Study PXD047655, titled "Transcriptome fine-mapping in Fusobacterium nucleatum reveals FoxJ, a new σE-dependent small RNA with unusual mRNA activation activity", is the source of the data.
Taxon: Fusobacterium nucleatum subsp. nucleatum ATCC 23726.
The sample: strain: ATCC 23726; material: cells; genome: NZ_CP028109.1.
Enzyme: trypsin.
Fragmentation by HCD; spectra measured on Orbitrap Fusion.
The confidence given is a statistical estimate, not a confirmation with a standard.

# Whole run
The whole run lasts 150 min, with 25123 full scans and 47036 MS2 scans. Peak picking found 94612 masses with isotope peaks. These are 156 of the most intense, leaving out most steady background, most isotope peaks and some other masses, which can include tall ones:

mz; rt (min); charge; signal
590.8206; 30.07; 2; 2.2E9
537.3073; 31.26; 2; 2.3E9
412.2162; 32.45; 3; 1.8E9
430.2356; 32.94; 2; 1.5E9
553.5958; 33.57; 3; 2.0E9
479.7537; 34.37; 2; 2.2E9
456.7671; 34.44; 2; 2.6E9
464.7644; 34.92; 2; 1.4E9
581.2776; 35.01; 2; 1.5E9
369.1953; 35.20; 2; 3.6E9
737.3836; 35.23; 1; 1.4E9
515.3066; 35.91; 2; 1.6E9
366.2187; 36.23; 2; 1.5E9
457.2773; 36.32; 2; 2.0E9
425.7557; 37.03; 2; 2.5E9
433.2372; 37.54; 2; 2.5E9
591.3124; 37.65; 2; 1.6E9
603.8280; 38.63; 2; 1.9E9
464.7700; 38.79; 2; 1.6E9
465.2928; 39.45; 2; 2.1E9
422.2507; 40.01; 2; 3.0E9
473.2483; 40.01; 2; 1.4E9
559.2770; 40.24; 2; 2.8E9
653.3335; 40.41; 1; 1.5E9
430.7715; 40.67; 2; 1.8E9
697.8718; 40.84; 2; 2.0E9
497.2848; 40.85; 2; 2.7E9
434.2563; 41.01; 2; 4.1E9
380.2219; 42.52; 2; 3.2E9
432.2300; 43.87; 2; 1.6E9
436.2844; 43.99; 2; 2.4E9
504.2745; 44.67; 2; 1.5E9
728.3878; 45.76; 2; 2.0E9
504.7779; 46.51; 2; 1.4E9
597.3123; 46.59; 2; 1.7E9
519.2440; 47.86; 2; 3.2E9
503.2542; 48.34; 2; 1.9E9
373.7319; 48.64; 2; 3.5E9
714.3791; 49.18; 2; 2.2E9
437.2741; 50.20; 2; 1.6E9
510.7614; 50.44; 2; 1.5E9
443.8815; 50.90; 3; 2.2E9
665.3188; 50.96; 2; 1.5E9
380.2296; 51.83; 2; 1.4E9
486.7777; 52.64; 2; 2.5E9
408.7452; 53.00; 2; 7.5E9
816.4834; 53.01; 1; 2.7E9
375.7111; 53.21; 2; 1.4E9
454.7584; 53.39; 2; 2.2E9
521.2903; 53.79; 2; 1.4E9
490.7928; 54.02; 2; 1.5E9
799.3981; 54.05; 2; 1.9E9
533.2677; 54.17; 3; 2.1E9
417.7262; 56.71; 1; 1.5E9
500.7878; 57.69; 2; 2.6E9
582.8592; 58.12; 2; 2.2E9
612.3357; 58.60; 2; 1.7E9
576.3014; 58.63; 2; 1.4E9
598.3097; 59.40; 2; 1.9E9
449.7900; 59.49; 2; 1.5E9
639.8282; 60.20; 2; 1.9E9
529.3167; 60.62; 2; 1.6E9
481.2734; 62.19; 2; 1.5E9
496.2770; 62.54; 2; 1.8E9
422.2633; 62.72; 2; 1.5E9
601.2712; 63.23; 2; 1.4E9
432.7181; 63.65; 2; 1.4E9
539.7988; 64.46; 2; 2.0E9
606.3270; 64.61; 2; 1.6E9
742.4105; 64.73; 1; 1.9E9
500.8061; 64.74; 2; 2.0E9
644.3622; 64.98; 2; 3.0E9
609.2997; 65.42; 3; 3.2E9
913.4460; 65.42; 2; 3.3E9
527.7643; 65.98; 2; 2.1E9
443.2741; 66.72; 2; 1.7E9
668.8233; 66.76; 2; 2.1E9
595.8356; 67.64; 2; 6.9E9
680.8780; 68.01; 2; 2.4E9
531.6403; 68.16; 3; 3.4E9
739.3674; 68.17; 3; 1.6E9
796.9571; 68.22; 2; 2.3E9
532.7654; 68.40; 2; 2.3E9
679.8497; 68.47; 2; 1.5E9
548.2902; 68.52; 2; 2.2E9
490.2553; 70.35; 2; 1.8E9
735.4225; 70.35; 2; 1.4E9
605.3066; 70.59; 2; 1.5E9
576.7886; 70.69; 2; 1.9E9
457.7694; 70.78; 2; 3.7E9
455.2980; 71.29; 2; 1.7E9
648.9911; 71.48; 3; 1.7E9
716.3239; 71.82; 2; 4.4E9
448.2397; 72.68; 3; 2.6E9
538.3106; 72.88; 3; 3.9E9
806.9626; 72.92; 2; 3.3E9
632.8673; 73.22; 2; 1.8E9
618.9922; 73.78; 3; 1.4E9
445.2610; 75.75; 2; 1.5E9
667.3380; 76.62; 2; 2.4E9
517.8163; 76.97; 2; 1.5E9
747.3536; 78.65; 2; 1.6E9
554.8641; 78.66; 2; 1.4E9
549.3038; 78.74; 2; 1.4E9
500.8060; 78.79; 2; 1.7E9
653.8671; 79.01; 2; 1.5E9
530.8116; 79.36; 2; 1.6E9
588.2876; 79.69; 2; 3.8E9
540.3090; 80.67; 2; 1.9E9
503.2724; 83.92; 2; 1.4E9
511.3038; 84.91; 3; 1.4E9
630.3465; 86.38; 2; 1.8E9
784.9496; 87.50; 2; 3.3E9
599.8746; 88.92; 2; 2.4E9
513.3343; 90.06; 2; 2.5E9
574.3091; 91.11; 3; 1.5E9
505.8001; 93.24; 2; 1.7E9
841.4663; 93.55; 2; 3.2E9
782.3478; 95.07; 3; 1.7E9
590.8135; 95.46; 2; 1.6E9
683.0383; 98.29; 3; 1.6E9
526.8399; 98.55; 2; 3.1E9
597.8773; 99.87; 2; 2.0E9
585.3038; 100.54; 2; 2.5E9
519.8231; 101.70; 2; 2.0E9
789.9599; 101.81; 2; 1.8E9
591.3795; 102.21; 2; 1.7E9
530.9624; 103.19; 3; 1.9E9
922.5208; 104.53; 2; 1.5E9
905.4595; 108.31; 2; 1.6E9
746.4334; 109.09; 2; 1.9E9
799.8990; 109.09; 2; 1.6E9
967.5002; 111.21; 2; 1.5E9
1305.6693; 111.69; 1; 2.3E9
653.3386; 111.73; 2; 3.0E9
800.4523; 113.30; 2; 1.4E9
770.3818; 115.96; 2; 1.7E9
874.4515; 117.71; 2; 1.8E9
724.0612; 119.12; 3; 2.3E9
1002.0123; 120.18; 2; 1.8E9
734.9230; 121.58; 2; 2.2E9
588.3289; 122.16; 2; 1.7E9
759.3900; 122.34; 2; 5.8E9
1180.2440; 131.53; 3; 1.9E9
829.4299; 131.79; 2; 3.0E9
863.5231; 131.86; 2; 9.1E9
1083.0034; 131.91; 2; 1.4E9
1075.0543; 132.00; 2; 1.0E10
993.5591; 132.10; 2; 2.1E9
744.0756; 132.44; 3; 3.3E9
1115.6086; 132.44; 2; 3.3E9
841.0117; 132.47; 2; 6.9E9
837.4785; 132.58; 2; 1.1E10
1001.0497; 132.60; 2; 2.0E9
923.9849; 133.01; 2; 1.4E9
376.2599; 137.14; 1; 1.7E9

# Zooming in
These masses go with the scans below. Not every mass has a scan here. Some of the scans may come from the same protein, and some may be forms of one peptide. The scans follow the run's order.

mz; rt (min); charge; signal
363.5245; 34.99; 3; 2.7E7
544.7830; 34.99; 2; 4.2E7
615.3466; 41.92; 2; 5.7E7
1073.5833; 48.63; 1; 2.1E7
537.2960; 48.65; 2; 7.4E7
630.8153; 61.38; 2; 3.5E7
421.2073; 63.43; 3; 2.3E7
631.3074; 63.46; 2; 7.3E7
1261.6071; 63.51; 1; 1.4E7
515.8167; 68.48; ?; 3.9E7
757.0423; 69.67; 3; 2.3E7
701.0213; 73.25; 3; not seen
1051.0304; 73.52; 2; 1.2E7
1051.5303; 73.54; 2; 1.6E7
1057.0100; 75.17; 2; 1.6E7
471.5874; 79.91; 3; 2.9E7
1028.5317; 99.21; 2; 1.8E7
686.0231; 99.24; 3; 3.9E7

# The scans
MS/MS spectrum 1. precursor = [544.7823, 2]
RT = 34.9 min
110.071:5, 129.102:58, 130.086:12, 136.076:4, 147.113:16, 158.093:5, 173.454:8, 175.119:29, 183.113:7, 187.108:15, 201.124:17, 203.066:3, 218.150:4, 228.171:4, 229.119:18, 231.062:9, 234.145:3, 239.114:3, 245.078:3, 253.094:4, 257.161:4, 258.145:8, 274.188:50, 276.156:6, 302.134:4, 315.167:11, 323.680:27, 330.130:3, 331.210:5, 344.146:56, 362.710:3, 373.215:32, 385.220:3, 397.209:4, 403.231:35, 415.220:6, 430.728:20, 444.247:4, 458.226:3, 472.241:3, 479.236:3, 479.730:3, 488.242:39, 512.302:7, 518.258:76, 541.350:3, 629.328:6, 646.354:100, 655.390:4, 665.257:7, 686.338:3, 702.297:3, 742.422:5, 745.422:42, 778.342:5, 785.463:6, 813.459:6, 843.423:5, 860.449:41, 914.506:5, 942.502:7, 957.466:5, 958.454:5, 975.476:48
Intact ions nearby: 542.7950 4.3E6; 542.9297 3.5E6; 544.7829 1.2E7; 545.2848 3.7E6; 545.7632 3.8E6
Potential peptides:
1. IDDVKDEVR, 0.99
Fragment assignments: {"646.354": "y5", "518.258": "y4", "344.146": "b3", "274.188": "y2", "975.476": "y8", "745.422": "y6", "860.449": "y7", "488.242": "y8++", "403.231": "y3", "373.215": "y6++", "175.119": "y1", "323.680": "y5++", "430.728": "y7++", "229.119": "b2", "201.124": "a2", "315.167": "y5-NH3++", "231.062": "int DD", "629.328": "y5-NH3", "158.093": "y1-NH3", "843.423": "y7-NH3", "957.466": "y8-H2O", "958.454": "y8-NH3", "257.161": "y2-NH3", "228.171": "int VK", "472.241": "int VKDE", "479.730": "y8-NH3++", "458.226": "int DDVK", "479.236": "y8-H2O++", "385.220": "y3-H2O", "686.338": "b6", "203.066": "int DD-CO", "245.078": "int DE", "330.130": "int DDV"}

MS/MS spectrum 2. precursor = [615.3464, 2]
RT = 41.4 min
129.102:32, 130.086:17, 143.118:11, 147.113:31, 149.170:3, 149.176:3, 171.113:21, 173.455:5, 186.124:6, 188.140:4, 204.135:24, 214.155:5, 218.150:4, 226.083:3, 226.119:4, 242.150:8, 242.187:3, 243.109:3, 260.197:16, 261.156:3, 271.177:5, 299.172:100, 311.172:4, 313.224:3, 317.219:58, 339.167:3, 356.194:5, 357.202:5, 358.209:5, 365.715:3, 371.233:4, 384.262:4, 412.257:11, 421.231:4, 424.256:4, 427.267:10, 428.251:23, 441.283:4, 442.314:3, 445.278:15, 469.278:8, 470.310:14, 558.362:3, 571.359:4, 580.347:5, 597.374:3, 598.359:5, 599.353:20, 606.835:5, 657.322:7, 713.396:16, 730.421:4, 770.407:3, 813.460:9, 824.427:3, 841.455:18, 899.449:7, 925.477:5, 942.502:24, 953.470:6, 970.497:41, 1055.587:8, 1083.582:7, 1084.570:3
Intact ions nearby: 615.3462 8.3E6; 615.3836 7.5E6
Potential peptides:
1. RLTVENQELK, 0.99
Fragment assignments: {"970.497": "b8", "129.102": "y1-H2O", "147.113": "y1", "942.502": "a8", "599.353": "b5", "841.455": "b7", "130.086": "y1-NH3", "260.197": "y2", "713.396": "b6", "470.310": "b4", "813.460": "a7", "1055.587": "a9", "1083.582": "b9", "953.470": "b8-NH3", "606.835": "parent-NH3++", "357.202": "b6++", "421.231": "b7++", "571.359": "a5", "242.187": "y2-H2O", "442.314": "a4", "824.427": "b7-NH3"}

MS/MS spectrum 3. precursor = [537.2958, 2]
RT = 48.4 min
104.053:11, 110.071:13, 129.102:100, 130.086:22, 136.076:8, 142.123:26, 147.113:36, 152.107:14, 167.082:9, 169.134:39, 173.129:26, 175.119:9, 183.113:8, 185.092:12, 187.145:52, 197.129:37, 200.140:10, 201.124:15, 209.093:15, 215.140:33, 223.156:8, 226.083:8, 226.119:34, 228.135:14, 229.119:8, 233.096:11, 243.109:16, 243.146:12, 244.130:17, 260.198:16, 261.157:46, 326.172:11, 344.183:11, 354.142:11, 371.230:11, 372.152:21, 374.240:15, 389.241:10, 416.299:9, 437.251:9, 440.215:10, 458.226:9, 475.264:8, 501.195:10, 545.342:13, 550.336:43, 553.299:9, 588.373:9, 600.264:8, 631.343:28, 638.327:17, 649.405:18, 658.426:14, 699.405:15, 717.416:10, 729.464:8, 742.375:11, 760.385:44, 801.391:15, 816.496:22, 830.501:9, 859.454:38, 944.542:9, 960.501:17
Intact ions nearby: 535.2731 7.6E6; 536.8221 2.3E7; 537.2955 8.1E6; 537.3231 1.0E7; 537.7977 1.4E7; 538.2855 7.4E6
Potential peptides:
1. LTVENQELK, 0.99
Fragment assignments: {"129.102": "y1-H2O", "187.145": "a2", "760.385": "y6", "859.454": "y7", "197.129": "b2-H2O", "147.113": "y1", "215.140": "b2", "631.343": "y5", "130.086": "y1-NH3", "372.152": "int ENQ", "960.501": "y8", "260.198": "y2", "371.230": "y3-H2O", "742.375": "y6-H2O", "354.142": "int ENQ-H2O", "501.195": "int ENQE", "389.241": "y3"}
Probably mixed in: KNIETLINK/2 at m/z 536.82, with b2 243.146, y2 261.157, y3 374.240, y5 588.373, b6 699.405, y6 717.416, y7 830.501, y8 944.542

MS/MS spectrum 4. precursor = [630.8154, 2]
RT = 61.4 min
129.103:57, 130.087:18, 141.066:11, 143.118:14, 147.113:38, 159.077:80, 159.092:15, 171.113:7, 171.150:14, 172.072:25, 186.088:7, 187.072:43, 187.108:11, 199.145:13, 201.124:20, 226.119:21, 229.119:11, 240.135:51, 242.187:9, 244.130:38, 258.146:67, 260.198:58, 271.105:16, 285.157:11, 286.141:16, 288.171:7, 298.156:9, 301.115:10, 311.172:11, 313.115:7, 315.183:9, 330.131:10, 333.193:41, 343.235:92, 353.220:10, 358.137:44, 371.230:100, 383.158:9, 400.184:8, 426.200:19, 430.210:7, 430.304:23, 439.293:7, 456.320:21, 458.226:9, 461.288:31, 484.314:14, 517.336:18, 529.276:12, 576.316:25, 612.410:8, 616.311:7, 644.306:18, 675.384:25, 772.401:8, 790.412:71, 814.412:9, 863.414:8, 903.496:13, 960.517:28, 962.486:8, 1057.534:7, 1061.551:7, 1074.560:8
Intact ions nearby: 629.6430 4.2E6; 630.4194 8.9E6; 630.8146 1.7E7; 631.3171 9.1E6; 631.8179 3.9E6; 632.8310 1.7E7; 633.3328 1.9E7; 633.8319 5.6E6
Potential peptides:
1. DANGIDVDKWK, 0.99
Fragment assignments: {"159.077": "a2", "790.412": "y6", "129.103": "y1-H2O", "358.137": "b4", "187.072": "b2", "333.193": "y2", "147.113": "y1", "461.288": "y3", "960.517": "y8", "576.316": "y4", "675.384": "y5", "130.087": "y1-NH3", "286.141": "int GID", "159.092": "W immonium", "903.496": "y7", "529.276": "y9-NH3++", "285.157": "int NGI", "330.131": "int DVD", "301.115": "b3", "458.226": "int DVDK", "315.183": "y2-H2O", "1074.560": "y9", "772.401": "y6-H2O", "400.184": "int NGID", "1057.534": "y9-NH3", "430.210": "int DKW"}

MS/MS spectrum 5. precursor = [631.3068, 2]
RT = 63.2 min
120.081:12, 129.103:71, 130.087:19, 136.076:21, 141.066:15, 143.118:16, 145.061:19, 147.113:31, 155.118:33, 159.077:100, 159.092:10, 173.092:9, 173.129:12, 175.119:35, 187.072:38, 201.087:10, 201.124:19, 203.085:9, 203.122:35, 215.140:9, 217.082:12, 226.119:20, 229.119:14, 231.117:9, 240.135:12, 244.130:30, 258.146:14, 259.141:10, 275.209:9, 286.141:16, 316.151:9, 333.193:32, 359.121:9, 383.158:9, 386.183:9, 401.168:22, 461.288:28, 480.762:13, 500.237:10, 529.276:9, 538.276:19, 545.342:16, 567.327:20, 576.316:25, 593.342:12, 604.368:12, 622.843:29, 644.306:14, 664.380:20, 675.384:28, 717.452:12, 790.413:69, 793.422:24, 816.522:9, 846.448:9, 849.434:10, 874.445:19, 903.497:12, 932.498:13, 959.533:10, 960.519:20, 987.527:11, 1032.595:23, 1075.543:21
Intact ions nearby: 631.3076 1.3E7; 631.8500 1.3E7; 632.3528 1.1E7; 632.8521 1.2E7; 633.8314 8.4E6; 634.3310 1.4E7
Against scan 4, this peptide measures about 0.98 Da heavier. The peaks in common include scan 4's y1, y2, y3, y4, y5, y6, y7 and y8. Moved by the same mass: scan 4's b4 to 359.121, y9 to 1075.543.
Potential peptides:
1. DAN(deam)GIDVDKWK, 0.99
Fragment assignments: {"159.077": "a2", "129.103": "y1-H2O", "790.413": "y6", "187.072": "b2", "333.193": "y2", "147.113": "y1", "461.288": "y3", "675.384": "y5", "576.316": "y4", "401.168": "int N(deam)GID", "1075.543": "y9", "960.519": "y8", "130.087": "y1-NH3", "538.276": "y9++", "286.141": "int N(deam)GI", "480.762": "y8++", "903.497": "y7", "159.092": "W immonium", "529.276": "y9-H2O++", "359.121": "b4"}

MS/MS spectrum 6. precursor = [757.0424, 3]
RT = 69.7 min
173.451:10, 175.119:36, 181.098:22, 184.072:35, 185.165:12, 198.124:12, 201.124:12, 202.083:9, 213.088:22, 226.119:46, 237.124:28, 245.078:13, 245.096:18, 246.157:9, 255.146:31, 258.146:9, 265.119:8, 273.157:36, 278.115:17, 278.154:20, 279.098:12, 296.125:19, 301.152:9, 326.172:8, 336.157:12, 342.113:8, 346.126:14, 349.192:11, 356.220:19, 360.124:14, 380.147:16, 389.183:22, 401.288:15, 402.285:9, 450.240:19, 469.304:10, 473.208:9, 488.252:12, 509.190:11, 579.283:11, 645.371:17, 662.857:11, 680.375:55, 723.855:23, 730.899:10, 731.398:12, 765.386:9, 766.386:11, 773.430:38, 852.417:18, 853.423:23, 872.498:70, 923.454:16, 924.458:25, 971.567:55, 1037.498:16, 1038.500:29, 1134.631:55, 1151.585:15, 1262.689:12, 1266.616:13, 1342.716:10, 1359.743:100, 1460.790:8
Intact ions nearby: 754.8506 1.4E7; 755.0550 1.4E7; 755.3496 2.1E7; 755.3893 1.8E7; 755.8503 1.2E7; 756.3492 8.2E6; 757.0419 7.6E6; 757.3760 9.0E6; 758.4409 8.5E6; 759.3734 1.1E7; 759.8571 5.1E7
Potential peptides:
1. GSGVTYDETPQYVVQNEVKR, 0.99
Fragment assignments: {"1359.743": "y11", "872.498": "y7", "680.375": "y11++", "1134.631": "y9", "971.567": "y8", "226.119": "int PQ", "773.430": "y6", "273.157": "a4", "175.119": "y1", "184.072": "b3-H2O", "237.124": "int TY-CO", "389.183": "int PQY", "645.371": "y5", "380.147": "int TYD", "346.126": "int DET", "245.078": "int DE", "279.098": "int YD", "198.124": "int PQ-CO", "731.398": "y12++ isotope", "201.124": "int VT", "1262.689": "y10", "488.252": "int PQYV", "509.190": "int TYDE", "730.899": "y12++", "1342.716": "y11-NH3", "301.152": "b4", "258.146": "int GVT", "402.285": "y3", "202.083": "b3", "1460.790": "y12", "265.119": "int TY"}

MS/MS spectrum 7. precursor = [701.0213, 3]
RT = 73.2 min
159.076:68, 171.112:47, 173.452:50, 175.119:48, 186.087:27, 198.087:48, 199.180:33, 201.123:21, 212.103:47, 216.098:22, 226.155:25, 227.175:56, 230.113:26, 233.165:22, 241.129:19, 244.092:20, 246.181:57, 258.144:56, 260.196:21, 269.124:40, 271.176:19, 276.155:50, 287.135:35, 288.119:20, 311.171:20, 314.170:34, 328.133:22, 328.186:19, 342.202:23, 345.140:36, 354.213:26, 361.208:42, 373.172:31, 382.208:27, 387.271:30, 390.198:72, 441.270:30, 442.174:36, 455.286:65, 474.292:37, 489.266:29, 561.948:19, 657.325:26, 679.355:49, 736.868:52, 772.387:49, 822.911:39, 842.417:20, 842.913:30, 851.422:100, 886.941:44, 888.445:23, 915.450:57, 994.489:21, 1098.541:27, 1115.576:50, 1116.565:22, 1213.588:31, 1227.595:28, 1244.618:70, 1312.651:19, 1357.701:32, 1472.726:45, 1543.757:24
Potential peptides:
1. LGTGAGTADIENLRNEVNEK, 0.99
Fragment assignments: {"851.422": "y15++", "390.198": "y3", "1244.618": "y10", "159.076": "int GT", "915.450": "y17++", "258.144": "y2-H2O", "736.868": "y12++", "1115.576": "y9", "276.155": "y2", "679.355": "y11++", "772.387": "y13++", "198.087": "int GTG-H2O", "212.103": "int TGA-H2O", "171.112": "b2", "1472.726": "y12", "886.941": "y16++", "822.911": "y14++", "345.140": "int GTAD", "287.135": "int GTGA", "1357.701": "y11", "373.172": "y3-NH3", "842.913": "y15-NH3++", "489.266": "y4", "1227.595": "y10-NH3", "1098.541": "y9-NH3", "382.208": "b5-H2O", "186.087": "int GAG", "230.113": "int TGA", "1543.757": "y13", "888.445": "y7", "216.098": "int GTG", "994.489": "y19++", "244.092": "int EN", "311.171": "b4-H2O", "842.417": "y15-H2O++", "288.119": "int TAD"}

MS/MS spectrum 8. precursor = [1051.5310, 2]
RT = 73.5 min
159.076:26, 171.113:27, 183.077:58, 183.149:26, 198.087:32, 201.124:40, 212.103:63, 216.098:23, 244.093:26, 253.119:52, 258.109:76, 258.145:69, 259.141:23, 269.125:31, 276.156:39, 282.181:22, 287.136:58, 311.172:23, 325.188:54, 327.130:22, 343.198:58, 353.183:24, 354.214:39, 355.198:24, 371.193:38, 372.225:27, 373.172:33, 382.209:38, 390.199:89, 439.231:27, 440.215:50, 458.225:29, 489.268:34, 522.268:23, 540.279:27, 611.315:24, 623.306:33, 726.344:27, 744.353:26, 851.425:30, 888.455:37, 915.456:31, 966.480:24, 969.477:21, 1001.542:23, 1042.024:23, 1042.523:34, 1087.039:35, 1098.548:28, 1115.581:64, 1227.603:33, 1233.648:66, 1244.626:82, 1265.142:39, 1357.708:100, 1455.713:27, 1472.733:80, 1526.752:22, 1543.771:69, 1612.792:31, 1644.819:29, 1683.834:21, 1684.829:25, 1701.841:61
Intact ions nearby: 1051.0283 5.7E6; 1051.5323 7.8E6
Potential peptides:
1. LGTGAGTADIENLRNEVNEK picked at isotope +1, 0.99
Fragment assignments: {"1357.708": "y11", "390.199": "y3", "1244.626": "y10", "1472.733": "y12", "258.145": "y2-H2O", "1543.771": "y13", "1115.581": "y9", "1701.841": "y15", "287.136": "int GTGA", "276.156": "y2", "382.209": "b5-H2O", "888.455": "y7", "1042.523": "parent-NH3++", "489.268": "y4", "373.172": "y3-NH3", "1227.603": "y10-NH3", "198.087": "int GTG-H2O", "1612.792": "b16", "915.456": "y17++", "851.425": "y15++", "1644.819": "y14", "1098.548": "y9-NH3", "1455.713": "y12-NH3", "540.279": "b7-H2O", "439.231": "b6-H2O", "171.113": "b2", "726.344": "b9-H2O", "744.353": "b9", "244.093": "int EN", "159.076": "int GT", "1684.829": "y15-NH3", "611.315": "b8-H2O", "311.172": "b4-H2O", "1042.024": "parent-H2O++", "1001.542": "y8", "216.098": "int GTG", "1526.752": "y13-NH3", "1683.834": "y15-H2O"}

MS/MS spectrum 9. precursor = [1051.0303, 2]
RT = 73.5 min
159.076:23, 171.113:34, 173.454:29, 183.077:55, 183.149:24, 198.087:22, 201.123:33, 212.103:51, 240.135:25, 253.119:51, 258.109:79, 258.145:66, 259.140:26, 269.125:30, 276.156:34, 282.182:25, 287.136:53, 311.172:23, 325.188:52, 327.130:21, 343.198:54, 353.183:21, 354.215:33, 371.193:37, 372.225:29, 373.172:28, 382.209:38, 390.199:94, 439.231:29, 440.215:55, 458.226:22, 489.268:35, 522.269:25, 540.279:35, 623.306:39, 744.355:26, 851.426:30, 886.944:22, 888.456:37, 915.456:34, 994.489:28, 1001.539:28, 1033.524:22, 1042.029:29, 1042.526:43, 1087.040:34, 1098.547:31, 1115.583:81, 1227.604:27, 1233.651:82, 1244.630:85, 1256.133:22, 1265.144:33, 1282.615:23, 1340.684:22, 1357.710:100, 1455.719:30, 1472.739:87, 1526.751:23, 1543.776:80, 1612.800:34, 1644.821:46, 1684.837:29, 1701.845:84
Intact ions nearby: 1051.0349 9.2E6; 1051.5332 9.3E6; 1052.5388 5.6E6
The same neutral mass as scan 7, in a different charge state and at about the same time. The peaks in common include that scan's y10, y11, y12, y13, y15++, y16++, y17++ and y19++.
Potential peptides:
1. LGTGAGTADIENLRNEVNEK, 0.99
Fragment assignments: {"1357.710": "y11", "390.199": "y3", "1472.739": "y12", "1244.630": "y10", "1701.845": "y15", "1115.583": "y9", "1543.776": "y13", "258.145": "y2-H2O", "287.136": "int GTGA", "1644.821": "y14", "1042.526": "parent-NH3++", "382.209": "b5-H2O", "888.456": "y7", "489.268": "y4", "540.279": "b7-H2O", "1612.800": "b16", "171.113": "b2", "276.156": "y2", "915.456": "y17++", "1098.547": "y9-NH3", "1455.719": "y12-NH3", "851.426": "y15++", "1042.029": "parent-H2O++", "439.231": "b6-H2O", "994.489": "y19++", "373.172": "y3-NH3", "1001.539": "y8", "1227.604": "y10-NH3", "744.355": "b9", "311.172": "b4-H2O", "159.076": "int GT", "1526.751": "y13-NH3", "886.944": "y16++", "1340.684": "y11-NH3"}

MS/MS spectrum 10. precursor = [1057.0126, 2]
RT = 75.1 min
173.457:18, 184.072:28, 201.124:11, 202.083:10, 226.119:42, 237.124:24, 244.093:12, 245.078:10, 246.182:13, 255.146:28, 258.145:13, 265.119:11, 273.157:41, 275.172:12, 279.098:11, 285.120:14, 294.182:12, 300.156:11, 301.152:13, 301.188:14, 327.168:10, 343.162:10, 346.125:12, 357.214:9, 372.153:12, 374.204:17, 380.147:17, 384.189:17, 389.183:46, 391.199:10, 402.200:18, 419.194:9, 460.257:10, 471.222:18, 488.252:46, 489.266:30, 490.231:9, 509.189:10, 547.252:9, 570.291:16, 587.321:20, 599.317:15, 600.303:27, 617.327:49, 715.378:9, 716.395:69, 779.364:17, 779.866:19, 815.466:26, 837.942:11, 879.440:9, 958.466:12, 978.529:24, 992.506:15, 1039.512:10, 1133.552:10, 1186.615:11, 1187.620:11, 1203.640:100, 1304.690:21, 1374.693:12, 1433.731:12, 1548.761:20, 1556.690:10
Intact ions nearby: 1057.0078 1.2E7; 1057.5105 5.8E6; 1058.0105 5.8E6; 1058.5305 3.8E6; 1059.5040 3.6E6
Compared with scan 6, this peptide measures about 156.09 Da lighter. Shared peaks include that scan's b3 and b4. Shifted by that mass: that scan's y5 to 489.266 (y4 here), y6 to 617.327 (y5 here), y7 to 716.395 (y6 here), y8 to 815.466 (y7 here), y9 to 978.529 (y8 here).
Potential peptides:
1. GSGVTYDETPQYVVQNEVK, 0.99
Fragment assignments: {"1203.640": "y10", "716.395": "y6", "617.327": "y5", "488.252": "int PQYV", "389.183": "int PQY", "226.119": "int PQ", "273.157": "a4", "489.266": "y4", "184.072": "b3-H2O", "600.303": "y5-NH3", "815.466": "y7", "978.529": "y8", "237.124": "int TY-CO", "1304.690": "y11", "587.321": "int PQYVV", "1548.761": "y13", "471.222": "int VQNE", "402.200": "b5", "374.204": "a5", "380.147": "int TYD", "384.189": "b5-H2O", "599.317": "y5-H2O", "258.145": "int GVT", "301.152": "b4", "246.182": "y2", "244.093": "int NE", "1433.731": "y12", "372.153": "int QNE", "346.125": "int DET", "265.119": "int TY", "279.098": "int YD", "201.124": "int VT", "1187.620": "y10-NH3 isotope", "1186.615": "y10-NH3", "509.189": "int TYDE", "391.199": "int QYV", "327.168": "int TPQ", "343.162": "int NEV", "202.083": "b3", "245.078": "int DE", "357.214": "y3-H2O", "490.231": "int TPQY", "547.252": "b6-H2O", "715.378": "int PQYVVQ"}

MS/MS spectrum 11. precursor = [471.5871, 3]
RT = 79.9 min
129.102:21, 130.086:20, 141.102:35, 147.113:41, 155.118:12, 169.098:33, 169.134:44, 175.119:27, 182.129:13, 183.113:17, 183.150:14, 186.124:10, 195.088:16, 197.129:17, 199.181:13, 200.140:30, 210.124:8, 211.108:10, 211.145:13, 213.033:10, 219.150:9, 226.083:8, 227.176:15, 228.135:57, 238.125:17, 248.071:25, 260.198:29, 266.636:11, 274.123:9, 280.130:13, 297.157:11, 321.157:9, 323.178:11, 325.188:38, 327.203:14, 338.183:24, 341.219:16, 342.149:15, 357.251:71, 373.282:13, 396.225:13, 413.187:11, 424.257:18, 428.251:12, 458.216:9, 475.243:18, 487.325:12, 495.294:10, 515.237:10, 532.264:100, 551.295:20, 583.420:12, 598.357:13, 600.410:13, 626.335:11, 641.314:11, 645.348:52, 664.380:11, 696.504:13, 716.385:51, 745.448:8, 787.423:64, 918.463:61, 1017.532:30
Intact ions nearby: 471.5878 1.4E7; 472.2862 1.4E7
Potential peptides:
1. APVQVMAALGHYR, 0.98
Fragment assignments: {"532.264": "y4", "787.423": "y7", "918.463": "y8", "228.135": "int VQ", "645.348": "y5", "716.385": "y6", "169.134": "int PV-CO", "325.188": "int PVQ", "141.102": "a2", "169.098": "b2", "200.140": "int VQ-CO", "1017.532": "y9", "175.119": "y1", "338.183": "y2", "475.243": "y3", "424.257": "int PVQV", "197.129": "int PV", "238.125": "y3++", "195.088": "int GH", "327.203": "int VQV", "396.225": "b4", "626.335": "b6", "323.178": "y5++", "266.636": "y4++", "495.294": "b5", "515.237": "y4-NH3", "274.123": "int MAA", "321.157": "y2-NH3", "458.216": "y3-NH3"}

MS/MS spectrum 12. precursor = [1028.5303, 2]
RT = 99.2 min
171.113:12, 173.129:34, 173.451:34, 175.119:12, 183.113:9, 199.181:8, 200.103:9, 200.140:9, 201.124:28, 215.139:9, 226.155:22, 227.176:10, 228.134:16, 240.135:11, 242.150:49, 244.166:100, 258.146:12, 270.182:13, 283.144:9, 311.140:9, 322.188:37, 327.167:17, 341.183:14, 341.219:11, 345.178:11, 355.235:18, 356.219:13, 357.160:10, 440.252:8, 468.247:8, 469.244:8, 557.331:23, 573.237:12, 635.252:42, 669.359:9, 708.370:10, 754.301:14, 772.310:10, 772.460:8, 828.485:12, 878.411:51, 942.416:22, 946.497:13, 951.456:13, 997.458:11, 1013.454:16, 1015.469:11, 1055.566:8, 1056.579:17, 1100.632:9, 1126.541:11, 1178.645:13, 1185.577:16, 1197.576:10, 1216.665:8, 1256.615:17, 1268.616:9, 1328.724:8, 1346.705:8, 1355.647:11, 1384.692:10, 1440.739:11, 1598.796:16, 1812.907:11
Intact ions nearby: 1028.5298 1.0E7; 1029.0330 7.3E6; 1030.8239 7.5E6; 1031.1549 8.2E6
Potential peptides:
1. TVGSLSAALAGLHPMQYDPK, 0.99
Fragment assignments: {"244.166": "y2", "878.411": "y7", "242.150": "int LAG", "635.252": "int PMQYD", "173.129": "a2", "201.124": "b2", "226.155": "y2-H2O", "355.235": "int LAGL", "1256.615": "y11", "327.167": "b4-H2O", "1598.796": "y15", "1185.577": "y10", "341.183": "y3-H2O", "1178.645": "b13", "258.146": "b3", "1015.469": "y8", "345.178": "b4", "1812.907": "b18", "1440.739": "y13", "240.135": "b3-H2O", "997.458": "y8-H2O", "357.160": "int PMQ", "183.113": "b2-H2O", "669.359": "b8-H2O", "440.252": "b5-H2O"}

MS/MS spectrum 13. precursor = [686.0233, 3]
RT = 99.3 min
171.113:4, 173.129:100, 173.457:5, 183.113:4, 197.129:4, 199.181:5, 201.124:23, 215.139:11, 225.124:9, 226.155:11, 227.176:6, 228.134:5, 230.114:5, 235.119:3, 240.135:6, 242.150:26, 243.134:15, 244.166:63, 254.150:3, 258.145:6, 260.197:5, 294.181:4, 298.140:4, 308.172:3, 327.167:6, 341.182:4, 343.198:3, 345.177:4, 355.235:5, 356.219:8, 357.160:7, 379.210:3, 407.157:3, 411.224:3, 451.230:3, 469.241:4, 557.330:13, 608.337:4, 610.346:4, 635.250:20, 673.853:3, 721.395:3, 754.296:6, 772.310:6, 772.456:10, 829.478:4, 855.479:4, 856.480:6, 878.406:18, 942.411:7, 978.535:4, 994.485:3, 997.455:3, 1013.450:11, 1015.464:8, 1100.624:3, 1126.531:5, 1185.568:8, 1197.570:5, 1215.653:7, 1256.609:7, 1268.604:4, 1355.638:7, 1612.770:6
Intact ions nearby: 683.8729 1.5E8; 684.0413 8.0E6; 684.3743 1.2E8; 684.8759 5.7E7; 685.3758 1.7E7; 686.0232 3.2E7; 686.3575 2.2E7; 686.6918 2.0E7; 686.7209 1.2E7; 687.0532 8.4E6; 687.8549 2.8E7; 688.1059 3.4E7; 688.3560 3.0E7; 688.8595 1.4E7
Same neutral mass as scan 12, at another charge and at about the same time. Shared peaks include scan 12's b2, b3, b4, y2, y7, y8, y10 and y11.
Potential peptides:
1. TVGSLSAALAGLHPMQYDPK, 0.90
Fragment assignments: {"173.129": "a2", "244.166": "y2", "242.150": "int LAG", "201.124": "b2", "635.250": "int PMQYD", "878.406": "y7", "226.155": "y2-H2O", "1015.464": "y8", "1185.568": "y10", "1256.609": "y11", "357.160": "int PMQ", "327.167": "b4-H2O", "240.135": "b3-H2O", "258.145": "b3", "230.114": "int SAA", "355.235": "int LAGL", "171.113": "int GL", "345.177": "b4", "341.182": "y3-H2O", "183.113": "b2-H2O", "379.210": "int AGLH", "343.198": "int LSAA", "308.172": "int GLH", "997.455": "y8-H2O", "407.157": "int QYD", "235.119": "int HP"}

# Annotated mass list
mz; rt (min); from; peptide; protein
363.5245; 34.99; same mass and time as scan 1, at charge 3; IDDVKDEVR; Hep/Hag repeat protein (D5RAW6)
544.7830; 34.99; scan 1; IDDVKDEVR; Hep/Hag repeat protein (D5RAW6)
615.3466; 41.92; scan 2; RLTVENQELK; Hep/Hag repeat protein (D5RAW6)
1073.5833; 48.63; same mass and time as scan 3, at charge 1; LTVENQELK; Hep/Hag repeat protein (D5RAW6)
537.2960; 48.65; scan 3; LTVENQELK; Hep/Hag repeat protein (D5RAW6)
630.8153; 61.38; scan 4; DANGIDVDKWK; Hep/Hag repeat protein (D5RAW6)
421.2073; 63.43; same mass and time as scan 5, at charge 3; DAN(deam)GIDVDKWK; Hep/Hag repeat protein (D5RAW6)
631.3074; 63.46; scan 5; DAN(deam)GIDVDKWK; Hep/Hag repeat protein (D5RAW6)
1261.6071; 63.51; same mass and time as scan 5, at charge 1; DAN(deam)GIDVDKWK; Hep/Hag repeat protein (D5RAW6)
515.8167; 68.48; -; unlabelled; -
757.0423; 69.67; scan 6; GSGVTYDETPQYVVQNEVKR; Hep/Hag repeat protein (D5RAW6)
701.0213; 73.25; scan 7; LGTGAGTADIENLRNEVNEK; Hep/Hag repeat protein (D5RAW6)
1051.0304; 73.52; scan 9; LGTGAGTADIENLRNEVNEK; Hep/Hag repeat protein (D5RAW6)
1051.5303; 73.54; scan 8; LGTGAGTADIENLRNEVNEK picked at isotope +1; Hep/Hag repeat protein (D5RAW6)
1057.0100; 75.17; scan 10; GSGVTYDETPQYVVQNEVK; Hep/Hag repeat protein (D5RAW6)
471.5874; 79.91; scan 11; APVQVMAALGHYR; Hep/Hag repeat protein (D5RAW6)
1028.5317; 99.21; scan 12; TVGSLSAALAGLHPMQYDPK; Hep/Hag repeat protein (D5RAW6)
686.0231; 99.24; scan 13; TVGSLSAALAGLHPMQYDPK; Hep/Hag repeat protein (D5RAW6)

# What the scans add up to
- Scans 1, 2, 3, 4, 5, 6, 7, 8, 9, 10, 11, 12 and 13: 9 peptides of Hep/Hag repeat protein (HMPREF0397_0351, D5RAW6). These scans cover residues 327-337, 340-401 and 447-475 of its 492 residues.